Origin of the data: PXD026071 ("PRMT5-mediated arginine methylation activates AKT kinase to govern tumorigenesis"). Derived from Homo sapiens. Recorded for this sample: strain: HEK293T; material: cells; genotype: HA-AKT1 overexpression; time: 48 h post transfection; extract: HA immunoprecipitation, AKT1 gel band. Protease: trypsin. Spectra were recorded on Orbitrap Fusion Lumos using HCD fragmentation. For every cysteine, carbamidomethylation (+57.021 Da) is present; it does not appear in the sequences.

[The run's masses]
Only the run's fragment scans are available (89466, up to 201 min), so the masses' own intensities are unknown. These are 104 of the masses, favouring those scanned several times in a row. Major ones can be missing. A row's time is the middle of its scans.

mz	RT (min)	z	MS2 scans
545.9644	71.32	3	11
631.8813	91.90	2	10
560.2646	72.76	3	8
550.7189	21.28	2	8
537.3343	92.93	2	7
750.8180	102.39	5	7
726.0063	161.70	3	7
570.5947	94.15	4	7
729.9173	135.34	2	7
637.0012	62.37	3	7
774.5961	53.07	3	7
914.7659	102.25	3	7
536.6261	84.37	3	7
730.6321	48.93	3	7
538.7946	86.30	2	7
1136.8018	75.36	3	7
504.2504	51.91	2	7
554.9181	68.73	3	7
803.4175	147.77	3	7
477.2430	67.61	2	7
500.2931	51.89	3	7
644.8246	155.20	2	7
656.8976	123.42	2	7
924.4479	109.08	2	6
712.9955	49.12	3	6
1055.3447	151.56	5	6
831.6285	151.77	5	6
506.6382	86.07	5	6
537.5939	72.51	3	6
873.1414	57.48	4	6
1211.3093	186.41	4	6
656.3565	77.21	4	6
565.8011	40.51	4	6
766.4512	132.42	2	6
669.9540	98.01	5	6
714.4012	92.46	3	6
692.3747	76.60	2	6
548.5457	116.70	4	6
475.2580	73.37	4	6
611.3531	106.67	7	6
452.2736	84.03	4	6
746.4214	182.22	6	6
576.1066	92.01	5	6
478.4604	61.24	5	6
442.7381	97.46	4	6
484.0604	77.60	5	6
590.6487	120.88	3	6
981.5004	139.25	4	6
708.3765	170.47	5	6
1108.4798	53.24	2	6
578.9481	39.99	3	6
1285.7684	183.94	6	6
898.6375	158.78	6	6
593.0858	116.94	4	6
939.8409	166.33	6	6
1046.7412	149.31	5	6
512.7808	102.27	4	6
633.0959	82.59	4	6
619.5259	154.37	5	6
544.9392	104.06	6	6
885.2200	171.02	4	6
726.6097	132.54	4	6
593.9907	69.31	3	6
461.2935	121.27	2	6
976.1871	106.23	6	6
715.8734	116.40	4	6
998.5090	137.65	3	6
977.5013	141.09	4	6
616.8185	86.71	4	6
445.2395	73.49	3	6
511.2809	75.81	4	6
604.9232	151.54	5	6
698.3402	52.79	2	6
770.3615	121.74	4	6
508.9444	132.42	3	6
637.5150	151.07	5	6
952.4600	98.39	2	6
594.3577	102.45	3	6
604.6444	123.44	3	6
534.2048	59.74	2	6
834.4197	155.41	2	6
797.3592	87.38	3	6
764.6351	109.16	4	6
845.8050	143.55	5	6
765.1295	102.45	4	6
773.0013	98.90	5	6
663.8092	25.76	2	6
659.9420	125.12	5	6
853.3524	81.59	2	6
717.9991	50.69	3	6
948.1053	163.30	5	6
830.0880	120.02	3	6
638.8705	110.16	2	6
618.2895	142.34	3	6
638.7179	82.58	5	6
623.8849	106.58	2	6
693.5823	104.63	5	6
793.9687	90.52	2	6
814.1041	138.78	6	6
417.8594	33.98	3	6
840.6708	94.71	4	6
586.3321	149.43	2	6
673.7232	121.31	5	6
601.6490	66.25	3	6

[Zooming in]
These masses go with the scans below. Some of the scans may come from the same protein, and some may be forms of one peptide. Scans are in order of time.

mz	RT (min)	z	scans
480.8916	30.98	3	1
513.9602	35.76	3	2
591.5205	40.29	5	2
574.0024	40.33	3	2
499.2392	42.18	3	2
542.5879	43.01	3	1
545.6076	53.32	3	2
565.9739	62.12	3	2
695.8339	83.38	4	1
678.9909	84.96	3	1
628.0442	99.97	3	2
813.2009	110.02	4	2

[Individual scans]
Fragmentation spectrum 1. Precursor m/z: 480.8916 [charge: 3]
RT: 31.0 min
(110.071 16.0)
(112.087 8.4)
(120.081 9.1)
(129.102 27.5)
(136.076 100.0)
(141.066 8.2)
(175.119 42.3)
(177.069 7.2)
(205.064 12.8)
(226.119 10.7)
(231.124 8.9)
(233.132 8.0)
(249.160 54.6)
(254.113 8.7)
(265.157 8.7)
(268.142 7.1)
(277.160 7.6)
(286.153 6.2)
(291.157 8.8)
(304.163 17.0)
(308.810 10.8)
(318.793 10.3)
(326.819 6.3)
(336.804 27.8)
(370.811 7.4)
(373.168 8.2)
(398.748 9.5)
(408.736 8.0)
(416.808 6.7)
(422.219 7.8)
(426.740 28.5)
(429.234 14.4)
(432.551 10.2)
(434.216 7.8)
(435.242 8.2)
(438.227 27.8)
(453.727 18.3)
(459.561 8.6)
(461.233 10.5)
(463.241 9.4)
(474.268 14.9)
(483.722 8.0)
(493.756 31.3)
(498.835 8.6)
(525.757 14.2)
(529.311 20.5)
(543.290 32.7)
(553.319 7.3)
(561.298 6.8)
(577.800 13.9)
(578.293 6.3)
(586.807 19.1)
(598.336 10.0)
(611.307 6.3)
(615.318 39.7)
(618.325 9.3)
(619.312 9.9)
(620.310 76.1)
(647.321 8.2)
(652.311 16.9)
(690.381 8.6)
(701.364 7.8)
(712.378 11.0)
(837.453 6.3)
Peaks accounted for:
y1: 175.119
y12-CH4SO++: 615.318
y5-H2O: 543.290
y9-CH4SO++: 493.756
y2: 304.163
y4: 474.268
y8-CH4SO++: 429.234
y9++: 525.757
b2: 205.064
y8++: 461.233
y6: 618.325
parent-CH4SO+++: 459.561
immonium R-NH3: 112.087
b2-CH4SO: 141.066
y12++: 647.321
y7-CH4SO: 701.364
a2: 177.069
y5: 561.298
y2-H2O: 286.153
Candidate: M(ox)GSVERM(ox)GSGIER
Certainty: 99%
Runners-up: n/a
Protein: Heterogeneous nuclear ribonucleoprotein M (HNRNPM, P52272)

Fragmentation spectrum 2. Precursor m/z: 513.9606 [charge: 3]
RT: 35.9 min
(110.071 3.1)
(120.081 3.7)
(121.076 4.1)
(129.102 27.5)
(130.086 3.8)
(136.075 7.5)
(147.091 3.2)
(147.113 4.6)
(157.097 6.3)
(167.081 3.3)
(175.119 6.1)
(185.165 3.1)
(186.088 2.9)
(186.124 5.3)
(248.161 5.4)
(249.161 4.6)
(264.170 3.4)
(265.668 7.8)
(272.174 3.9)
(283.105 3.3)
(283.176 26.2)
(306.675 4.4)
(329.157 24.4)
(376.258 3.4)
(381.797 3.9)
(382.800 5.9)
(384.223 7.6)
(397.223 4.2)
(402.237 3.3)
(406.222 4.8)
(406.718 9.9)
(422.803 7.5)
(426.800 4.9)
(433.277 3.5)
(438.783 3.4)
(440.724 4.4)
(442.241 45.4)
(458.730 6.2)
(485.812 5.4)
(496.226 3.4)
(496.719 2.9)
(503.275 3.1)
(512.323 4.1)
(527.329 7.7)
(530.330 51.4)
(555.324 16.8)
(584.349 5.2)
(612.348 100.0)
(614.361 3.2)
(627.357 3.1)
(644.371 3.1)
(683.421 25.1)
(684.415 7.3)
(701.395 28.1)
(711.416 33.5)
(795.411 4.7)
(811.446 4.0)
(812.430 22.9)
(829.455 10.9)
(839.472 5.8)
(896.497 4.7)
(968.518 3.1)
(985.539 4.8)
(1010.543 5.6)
Peaks accounted for:
b6: 612.348
y5: 530.330
b4: 442.241
b7: 711.416
y7: 701.395
y1-H2O: 129.102
internal PGK: 283.176
a7: 683.421
b3: 329.157
y8-NH3: 812.430
b5: 555.324
y8: 829.455
y8-NH3++: 406.718
y5++: 265.668
a5: 527.329
internal PGKT: 384.223
internal GV: 157.097
b8: 839.472
b10: 1010.543
y2: 248.161
internal GK: 186.124
a6: 584.349
y8-H2O++: 406.222
y10: 985.539
b9: 896.497
y1: 147.113
b6++: 306.675
internal NPGK: 397.223
y5-H2O: 512.323
y8-H2O: 811.446
y1-NH3: 130.086
y4: 433.277
y3: 376.258
y6: 644.371
y10-NH3: 968.518
internal QG: 186.088
Candidate: RGDIIGVQGNPGKTK
Certainty: 99%
Runners-up: n/a
Protein: Lysine--tRNA ligase (KARS1, Q15046)

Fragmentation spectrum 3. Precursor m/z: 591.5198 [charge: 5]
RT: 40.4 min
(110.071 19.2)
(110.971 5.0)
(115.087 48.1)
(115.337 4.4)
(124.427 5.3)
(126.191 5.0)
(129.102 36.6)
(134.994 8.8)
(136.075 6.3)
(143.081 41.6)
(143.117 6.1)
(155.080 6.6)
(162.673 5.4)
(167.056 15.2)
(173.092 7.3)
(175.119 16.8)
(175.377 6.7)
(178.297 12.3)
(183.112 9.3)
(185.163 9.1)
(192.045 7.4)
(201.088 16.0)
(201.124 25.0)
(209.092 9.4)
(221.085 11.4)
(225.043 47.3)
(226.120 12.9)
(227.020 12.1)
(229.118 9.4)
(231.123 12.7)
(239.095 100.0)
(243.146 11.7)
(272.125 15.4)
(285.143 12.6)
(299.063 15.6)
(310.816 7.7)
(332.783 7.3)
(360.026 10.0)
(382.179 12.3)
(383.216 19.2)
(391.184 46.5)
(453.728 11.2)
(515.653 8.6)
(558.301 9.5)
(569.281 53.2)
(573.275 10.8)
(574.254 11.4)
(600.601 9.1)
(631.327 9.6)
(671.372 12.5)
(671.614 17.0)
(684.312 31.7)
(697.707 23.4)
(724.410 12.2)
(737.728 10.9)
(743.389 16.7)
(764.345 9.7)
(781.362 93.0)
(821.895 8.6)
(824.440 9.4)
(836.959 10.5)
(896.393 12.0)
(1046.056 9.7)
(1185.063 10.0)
Peaks accounted for:
y7: 781.362
y5: 569.281
a2: 115.087
y7++: 391.184
b2: 143.081
y6: 684.312
internal SL: 201.124
y19+++: 697.707
y3: 383.216
immonium H: 110.071
y1: 175.119
y20+++: 743.389
internal AE: 201.088
b3: 272.125
y5++: 285.143
y7-H2O++: 382.179
y8: 896.393
internal NK: 243.146
y19++: 1046.056
y7-NH3: 764.345
internal EV: 229.118
internal SL-H2O: 183.112
internal AE-CO: 173.092
Candidate: AAEVLNKHSLSGRPLKVKEDPDGEHAR
Certainty: 90%
Runners-up: n/a
Protein: Heterogeneous nuclear ribonucleoprotein M (HNRNPM, P52272)

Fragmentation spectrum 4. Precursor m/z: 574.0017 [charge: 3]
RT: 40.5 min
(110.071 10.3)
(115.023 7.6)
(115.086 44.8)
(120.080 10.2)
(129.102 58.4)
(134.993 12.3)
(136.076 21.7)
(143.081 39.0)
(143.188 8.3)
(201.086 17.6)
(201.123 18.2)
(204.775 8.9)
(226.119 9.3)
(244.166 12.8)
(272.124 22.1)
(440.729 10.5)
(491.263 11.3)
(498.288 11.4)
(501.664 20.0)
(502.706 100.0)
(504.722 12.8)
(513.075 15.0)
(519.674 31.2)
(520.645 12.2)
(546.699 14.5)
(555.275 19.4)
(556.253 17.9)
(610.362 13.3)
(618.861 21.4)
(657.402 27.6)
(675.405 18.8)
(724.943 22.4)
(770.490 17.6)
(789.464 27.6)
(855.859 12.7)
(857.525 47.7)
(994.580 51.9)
Peaks accounted for:
y1-H2O: 129.102
y9: 994.580
y8: 857.525
a2: 115.086
b2: 143.081
y14++: 789.464
y6: 657.402
y13++: 724.943
b3: 272.124
y11++: 618.861
y12++: 675.405
internal SL: 201.123
internal AE: 201.086
y7: 770.490
immonium H: 110.071
Candidate: AAEVLNKHSLSGRPLK
Certainty: 99%
Runners-up: n/a
Protein: Heterogeneous nuclear ribonucleoprotein M (HNRNPM, P52272)

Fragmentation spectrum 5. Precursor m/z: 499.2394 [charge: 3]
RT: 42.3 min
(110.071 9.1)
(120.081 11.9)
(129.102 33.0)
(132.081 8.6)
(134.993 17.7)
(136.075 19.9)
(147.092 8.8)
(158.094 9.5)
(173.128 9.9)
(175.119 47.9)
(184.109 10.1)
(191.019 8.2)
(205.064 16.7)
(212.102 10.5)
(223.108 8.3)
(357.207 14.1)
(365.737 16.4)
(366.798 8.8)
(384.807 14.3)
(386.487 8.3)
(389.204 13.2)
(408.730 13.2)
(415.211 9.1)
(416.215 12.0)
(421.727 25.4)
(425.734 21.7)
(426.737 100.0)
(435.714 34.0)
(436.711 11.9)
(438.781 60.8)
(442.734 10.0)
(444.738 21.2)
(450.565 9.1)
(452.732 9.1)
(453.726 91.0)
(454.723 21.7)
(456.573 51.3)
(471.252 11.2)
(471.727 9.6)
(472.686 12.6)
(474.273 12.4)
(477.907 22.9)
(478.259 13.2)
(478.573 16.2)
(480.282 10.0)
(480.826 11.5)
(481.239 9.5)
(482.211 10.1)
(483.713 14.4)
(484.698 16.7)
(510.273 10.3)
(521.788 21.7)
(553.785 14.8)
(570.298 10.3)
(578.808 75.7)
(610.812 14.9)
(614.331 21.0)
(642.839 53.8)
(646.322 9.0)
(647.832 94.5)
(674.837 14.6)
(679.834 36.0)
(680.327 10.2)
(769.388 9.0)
Peaks accounted for:
y7++: 453.726
y10-CH4SO++: 578.808
y12-CH4SO++: 642.839
y1: 175.119
y7-CH4SO++: 421.727
parent-CH4SO+++: 477.907
y9-CH4SO++: 521.788
b2: 205.064
y10++: 610.812
y9++: 553.785
y12++: 674.837
y6-CH4SO++: 357.207
y6++: 389.204
y4: 474.273
b3-CH4SO: 212.102
y8++: 510.273
y1-NH3: 158.094
y11++: 646.322
Candidate: M(ox)GANSLERM(ox)GLER
Certainty: 99%
Runners-up: n/a
Protein: Heterogeneous nuclear ribonucleoprotein M (HNRNPM, P52272)

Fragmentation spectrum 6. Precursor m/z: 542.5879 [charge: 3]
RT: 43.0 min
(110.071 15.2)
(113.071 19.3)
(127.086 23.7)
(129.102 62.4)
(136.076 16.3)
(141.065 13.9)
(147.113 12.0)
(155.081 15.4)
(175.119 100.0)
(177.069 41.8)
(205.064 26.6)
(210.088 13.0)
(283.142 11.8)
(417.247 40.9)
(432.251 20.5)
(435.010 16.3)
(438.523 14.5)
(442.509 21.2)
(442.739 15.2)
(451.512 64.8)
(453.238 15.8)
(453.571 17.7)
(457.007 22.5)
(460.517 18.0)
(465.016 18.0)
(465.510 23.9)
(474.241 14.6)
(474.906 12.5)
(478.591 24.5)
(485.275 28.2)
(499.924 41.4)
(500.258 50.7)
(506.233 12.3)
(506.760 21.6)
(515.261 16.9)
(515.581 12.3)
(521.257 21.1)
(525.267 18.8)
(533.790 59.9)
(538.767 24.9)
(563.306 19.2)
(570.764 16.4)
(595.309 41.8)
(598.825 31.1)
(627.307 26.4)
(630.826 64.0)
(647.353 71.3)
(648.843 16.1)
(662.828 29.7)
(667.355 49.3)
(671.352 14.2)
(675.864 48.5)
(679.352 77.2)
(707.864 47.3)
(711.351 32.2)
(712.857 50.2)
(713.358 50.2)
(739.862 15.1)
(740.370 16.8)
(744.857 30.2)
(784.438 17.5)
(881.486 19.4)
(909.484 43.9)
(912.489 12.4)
Peaks accounted for:
y1: 175.119
a2: 177.069
y12++: 711.351
y11++: 662.828
b2: 205.064
y10++: 627.307
parent-CH4SO+++: 521.257
y13++ isotope: 740.370
y9++: 570.764
y13++: 739.862
b2-CH4SO: 141.065
y8++: 506.233
Candidate: M(ox)GPAIERMGLSM(diox)ER
Certainty: 45%
Runners-up: M(ox)GPAIERM(diox)GLSMER, probability 45%
Protein: Heterogeneous nuclear ribonucleoprotein M (HNRNPM, P52272)

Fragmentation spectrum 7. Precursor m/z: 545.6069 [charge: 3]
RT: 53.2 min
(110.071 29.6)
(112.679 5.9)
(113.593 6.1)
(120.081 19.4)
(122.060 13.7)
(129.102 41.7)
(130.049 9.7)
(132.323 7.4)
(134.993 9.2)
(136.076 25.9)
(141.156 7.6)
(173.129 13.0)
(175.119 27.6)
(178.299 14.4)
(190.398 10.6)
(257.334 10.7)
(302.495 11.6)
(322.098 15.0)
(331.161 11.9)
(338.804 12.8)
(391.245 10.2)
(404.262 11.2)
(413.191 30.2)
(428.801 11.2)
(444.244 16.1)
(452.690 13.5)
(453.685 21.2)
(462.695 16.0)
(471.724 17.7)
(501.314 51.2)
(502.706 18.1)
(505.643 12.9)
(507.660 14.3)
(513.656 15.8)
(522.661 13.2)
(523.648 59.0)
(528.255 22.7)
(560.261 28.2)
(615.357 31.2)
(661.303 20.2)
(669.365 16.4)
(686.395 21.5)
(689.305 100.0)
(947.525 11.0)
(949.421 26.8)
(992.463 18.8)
Peaks accounted for:
b6: 689.305
y4: 501.314
y5: 615.357
b4: 413.191
b5: 560.261
y1: 175.119
b8: 949.421
immonium Y: 136.076
y6: 686.395
a6: 661.303
immonium F: 120.081
y6-NH3: 669.365
y3: 404.262
Candidate: (fo)-GGNRFEPYANPTKR
Certainty: 80%
Runners-up: n/a
Protein: Heterogeneous nuclear ribonucleoprotein M (HNRNPM, P52272), if the peptide is right

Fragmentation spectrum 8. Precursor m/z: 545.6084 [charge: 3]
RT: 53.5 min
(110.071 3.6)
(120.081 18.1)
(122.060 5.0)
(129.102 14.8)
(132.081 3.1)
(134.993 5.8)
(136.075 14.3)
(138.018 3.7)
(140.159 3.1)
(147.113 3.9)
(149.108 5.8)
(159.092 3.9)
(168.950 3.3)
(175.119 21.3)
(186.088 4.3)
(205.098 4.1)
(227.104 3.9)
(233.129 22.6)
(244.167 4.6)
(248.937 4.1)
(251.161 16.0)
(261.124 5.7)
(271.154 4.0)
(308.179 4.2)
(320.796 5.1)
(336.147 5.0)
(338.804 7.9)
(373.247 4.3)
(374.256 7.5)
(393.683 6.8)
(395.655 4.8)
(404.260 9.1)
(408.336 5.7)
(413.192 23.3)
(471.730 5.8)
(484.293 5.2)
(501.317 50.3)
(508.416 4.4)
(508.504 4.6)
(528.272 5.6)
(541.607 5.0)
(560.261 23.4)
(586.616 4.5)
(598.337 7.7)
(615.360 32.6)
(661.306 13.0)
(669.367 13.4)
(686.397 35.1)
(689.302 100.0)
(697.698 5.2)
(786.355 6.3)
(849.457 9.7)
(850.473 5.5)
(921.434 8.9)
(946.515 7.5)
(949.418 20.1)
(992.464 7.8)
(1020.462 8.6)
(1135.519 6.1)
Peaks accounted for:
b6: 689.302
y4: 501.317
y6: 686.397
y5: 615.360
b5: 560.261
b4: 413.192
internal PY-CO: 233.129
y1: 175.119
b8: 949.418
immonium F: 120.081
y4++: 251.161
immonium Y: 136.075
y6-NH3: 669.367
a6: 661.306
y7: 849.457
y3: 404.260
b9: 1020.462
a9: 992.464
y5-NH3: 598.337
y8: 946.515
b7++: 393.683
b7: 786.355
internal PY: 261.124
y4-NH3: 484.293
b6-H2O++: 336.147
internal AN: 186.088
y5++: 308.179
internal NR: 271.154
internal EP: 227.104
Candidate: (fo)-GGNRFEPYANPTKR
Certainty: 85%
Runners-up: n/a
Protein: Heterogeneous nuclear ribonucleoprotein M (HNRNPM, P52272)

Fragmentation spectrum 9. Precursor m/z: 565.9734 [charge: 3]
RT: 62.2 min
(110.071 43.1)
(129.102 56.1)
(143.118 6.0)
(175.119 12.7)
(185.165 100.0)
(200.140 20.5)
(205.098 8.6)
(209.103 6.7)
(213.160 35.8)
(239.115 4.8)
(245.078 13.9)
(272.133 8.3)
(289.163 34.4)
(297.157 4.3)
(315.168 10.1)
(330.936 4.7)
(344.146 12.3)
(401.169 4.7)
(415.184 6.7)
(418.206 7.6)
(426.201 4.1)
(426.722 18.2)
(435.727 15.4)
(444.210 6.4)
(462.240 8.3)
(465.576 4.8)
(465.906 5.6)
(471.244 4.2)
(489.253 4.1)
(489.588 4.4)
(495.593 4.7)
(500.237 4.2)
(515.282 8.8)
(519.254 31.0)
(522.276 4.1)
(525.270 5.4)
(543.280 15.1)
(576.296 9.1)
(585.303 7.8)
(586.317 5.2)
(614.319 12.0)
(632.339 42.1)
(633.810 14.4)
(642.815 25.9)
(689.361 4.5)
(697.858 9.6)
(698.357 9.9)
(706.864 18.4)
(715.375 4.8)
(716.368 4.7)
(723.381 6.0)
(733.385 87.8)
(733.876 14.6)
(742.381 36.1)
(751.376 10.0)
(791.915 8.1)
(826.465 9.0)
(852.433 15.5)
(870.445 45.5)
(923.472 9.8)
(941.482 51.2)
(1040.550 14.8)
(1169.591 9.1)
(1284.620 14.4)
Peaks accounted for: none made
Candidate: no reliable match

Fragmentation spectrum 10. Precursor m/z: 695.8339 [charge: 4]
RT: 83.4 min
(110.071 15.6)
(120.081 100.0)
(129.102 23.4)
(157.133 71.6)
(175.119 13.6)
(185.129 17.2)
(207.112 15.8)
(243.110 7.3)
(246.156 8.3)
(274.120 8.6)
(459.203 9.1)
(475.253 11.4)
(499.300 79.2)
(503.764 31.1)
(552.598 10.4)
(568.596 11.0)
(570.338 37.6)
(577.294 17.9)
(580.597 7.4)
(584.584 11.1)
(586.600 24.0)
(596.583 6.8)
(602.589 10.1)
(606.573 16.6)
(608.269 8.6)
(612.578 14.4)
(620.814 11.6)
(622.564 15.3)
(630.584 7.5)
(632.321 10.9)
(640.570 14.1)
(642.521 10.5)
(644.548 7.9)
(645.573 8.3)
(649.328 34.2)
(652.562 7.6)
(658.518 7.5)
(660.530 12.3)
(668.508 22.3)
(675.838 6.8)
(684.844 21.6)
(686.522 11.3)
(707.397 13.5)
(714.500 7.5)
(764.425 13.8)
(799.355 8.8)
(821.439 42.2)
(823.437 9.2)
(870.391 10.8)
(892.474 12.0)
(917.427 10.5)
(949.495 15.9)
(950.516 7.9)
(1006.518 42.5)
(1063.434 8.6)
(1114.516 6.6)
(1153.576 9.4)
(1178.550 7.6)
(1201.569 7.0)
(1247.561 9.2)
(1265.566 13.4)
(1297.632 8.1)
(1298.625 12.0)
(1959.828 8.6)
Peaks accounted for:
immonium F: 120.081
y5: 499.300
a2: 157.133
y12: 1006.518
y9: 821.439
y6: 570.338
y15++: 649.328
y12++: 503.764
y16++: 684.844
y13++: 577.294
b2: 185.129
y11: 949.495
immonium H: 110.071
y8: 764.425
y1: 175.119
y7: 707.397
b12: 1265.566
y15 isotope: 1298.625
y10: 892.474
y14++: 620.814
y11++: 475.253
b8: 917.427
y13: 1153.576
b12-H2O: 1247.561
b8++: 459.203
y2: 246.156
y15: 1297.632
internal GGAG: 243.110
b12-CH4SO: 1201.569
y16-H2O++: 675.838
Candidate: AIEM(ox)ERGNFGGSFAGSFGGAGGHAPGVAR
Certainty: 99%
Runners-up: n/a
Protein: Heterogeneous nuclear ribonucleoprotein M (HNRNPM, P52272)

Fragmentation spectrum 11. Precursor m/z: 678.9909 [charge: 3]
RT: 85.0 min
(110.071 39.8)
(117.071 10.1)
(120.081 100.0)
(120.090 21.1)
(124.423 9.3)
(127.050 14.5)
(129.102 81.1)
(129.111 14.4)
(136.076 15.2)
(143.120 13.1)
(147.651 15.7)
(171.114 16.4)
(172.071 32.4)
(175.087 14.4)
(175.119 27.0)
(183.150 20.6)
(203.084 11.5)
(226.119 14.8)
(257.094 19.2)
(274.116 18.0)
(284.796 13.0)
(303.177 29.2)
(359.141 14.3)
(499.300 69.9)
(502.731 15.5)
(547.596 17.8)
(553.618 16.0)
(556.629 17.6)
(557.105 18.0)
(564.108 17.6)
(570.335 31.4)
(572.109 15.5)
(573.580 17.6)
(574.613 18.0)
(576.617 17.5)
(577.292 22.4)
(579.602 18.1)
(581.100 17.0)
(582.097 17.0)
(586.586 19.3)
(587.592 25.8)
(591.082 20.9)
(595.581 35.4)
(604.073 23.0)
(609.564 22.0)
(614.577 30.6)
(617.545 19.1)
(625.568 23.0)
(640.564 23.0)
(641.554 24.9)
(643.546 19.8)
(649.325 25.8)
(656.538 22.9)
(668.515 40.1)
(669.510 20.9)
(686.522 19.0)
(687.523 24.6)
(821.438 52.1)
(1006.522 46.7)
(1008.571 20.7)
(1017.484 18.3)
Against scan 10, this peptide measures about 745.36 Da lighter. Shared peaks include that scan's y1, y5, y6, y9, y12, y13++ and y15++. Shifted by that mass: that scan's b8 to 172.071 (b2 here).
Peaks accounted for:
immonium F: 120.081
y5: 499.300
y9: 821.438
y12: 1006.522
immonium H: 110.071
b2: 172.071
y6: 570.335
y1: 175.119
y15++: 649.325
y13++: 577.292
internal APG: 226.119
b4-NH3: 359.141
Candidate: GNFGGSFAGSFGGAGGHAPGVAR
Certainty: 90%
Runners-up: n/a
Protein: Heterogeneous nuclear ribonucleoprotein M (HNRNPM, P52272)

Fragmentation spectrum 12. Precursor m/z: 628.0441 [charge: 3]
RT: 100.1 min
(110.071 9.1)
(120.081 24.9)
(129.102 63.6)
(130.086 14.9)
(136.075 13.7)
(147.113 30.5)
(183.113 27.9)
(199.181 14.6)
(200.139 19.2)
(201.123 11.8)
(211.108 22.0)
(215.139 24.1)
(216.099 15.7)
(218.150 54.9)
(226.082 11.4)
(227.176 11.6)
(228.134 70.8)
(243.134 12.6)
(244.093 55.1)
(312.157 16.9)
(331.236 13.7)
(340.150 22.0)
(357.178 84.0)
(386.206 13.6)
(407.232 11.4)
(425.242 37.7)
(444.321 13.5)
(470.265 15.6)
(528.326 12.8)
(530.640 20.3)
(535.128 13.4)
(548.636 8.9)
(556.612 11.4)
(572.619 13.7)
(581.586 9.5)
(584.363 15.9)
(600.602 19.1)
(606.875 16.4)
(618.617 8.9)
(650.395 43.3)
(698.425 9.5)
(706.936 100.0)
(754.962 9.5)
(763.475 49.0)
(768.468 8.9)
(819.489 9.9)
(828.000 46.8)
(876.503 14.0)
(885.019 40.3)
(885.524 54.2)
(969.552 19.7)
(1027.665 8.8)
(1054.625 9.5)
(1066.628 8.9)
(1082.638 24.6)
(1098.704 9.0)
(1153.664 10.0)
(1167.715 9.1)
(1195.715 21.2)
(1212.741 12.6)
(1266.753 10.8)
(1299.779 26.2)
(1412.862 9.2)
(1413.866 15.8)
Peaks accounted for:
y13++: 706.936
b3: 357.178
b2: 228.134
y1-H2O: 129.102
internal NE: 244.093
y2: 218.150
y16++ isotope: 885.524
y14++: 763.475
y15++: 828.000
y12++: 650.395
y16++: 885.019
y1: 147.113
y12: 1299.779
internal EI-CO: 215.139
b3-NH3: 340.150
b2-NH3: 211.108
y11-NH3: 1195.715
a2: 200.139
y11++: 606.875
y13 isotope: 1413.866
internal NE-CO: 216.099
b4: 470.265
y1-NH3: 130.086
internal IL-CO: 199.181
y16-NH3++: 876.503
y3: 331.236
internal LSNA: 386.206
y4: 444.321
internal EI: 243.134
y11: 1212.741
y2-NH3: 201.123
internal IL: 227.176
internal NE-H2O: 226.082
y15-NH3++: 819.489
y13-NH3++: 698.425
y14-NH3++: 754.962
y13: 1412.862
y10: 1098.704
y7-H2O: 768.468
y9: 1027.665
Candidate: INEILSNALKRGEIIAK
Certainty: 99%
Runners-up: n/a
Protein: Heterogeneous nuclear ribonucleoprotein M (HNRNPM, P52272)

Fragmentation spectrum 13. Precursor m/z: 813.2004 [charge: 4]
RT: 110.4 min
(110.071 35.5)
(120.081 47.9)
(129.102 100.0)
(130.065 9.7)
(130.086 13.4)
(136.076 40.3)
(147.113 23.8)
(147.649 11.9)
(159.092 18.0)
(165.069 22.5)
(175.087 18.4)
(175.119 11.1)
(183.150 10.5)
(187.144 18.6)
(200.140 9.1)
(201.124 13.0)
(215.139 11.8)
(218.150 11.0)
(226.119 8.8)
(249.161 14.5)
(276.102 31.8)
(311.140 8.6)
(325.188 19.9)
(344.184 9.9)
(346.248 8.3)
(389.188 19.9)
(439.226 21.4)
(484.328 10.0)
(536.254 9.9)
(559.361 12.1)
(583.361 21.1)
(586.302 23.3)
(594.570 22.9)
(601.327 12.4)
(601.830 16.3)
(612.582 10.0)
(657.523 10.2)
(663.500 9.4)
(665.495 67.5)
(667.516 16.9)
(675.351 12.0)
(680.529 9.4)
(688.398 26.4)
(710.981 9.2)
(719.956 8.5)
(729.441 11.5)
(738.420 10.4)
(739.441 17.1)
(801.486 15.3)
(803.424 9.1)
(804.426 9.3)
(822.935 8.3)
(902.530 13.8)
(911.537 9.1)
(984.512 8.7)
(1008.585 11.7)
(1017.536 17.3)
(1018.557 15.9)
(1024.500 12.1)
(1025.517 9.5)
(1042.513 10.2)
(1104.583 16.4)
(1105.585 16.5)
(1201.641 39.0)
Peaks accounted for:
y1-H2O: 129.102
immonium F: 120.081
y11: 1201.641
b2: 276.102
y6: 688.398
y1: 147.113
b3: 389.188
b3-CH4SO: 325.188
y10 isotope: 1105.585
y10: 1104.583
y11++ isotope: 601.830
y7: 801.486
y8: 902.530
y1-NH3: 130.086
y2-NH3: 201.124
y11++: 601.327
y5: 559.361
y2: 218.150
internal TLE: 344.184
b4: 536.254
y2-H2O: 200.140
y3: 346.248
Candidate: M(ox)QIFVKTLTGKTITLEVEPSDTIENVKAK
Certainty: 90%
Runners-up: n/a
Protein: Ubiquitin-ribosomal protein eL40 fusion protein (UBA52, P62987) (or a close relative)

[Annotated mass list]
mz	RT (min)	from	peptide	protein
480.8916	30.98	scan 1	M(ox)GSVERM(ox)GSGIER	HNRNPM
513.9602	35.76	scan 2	RGDIIGVQGNPGKTK	KARS1
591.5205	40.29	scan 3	AAEVLNKHSLSGRPLKVKEDPDGEHAR	HNRNPM
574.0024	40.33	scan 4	AAEVLNKHSLSGRPLK	HNRNPM
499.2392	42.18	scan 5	M(ox)GANSLERM(ox)GLER	HNRNPM
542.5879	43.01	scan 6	M(ox)GPAIERMGLSM(diox)ER (site uncertain)	HNRNPM
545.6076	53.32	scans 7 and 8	(fo)-GGNRFEPYANPTKR	HNRNPM
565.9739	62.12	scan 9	unknown	-
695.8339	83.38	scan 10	AIEM(ox)ERGNFGGSFAGSFGGAGGHAPGVAR	HNRNPM
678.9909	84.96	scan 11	GNFGGSFAGSFGGAGGHAPGVAR	HNRNPM
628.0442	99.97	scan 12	INEILSNALKRGEIIAK	HNRNPM
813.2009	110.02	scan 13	M(ox)QIFVKTLTGKTITLEVEPSDTIENVKAK	UBA52 (or a close relative)

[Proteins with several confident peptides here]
- Scans 1, 3, 4, 5, 6, 8, 10, 11 and 12: 9 peptides of Heterogeneous nuclear ribonucleoprotein M (HNRNPM, P52272). These scans cover residues 57-70, 128-154, 372-388, 444-456, 518-531, 571-583 and 622-650 of its 730 residues. Scan 7 may belong here too.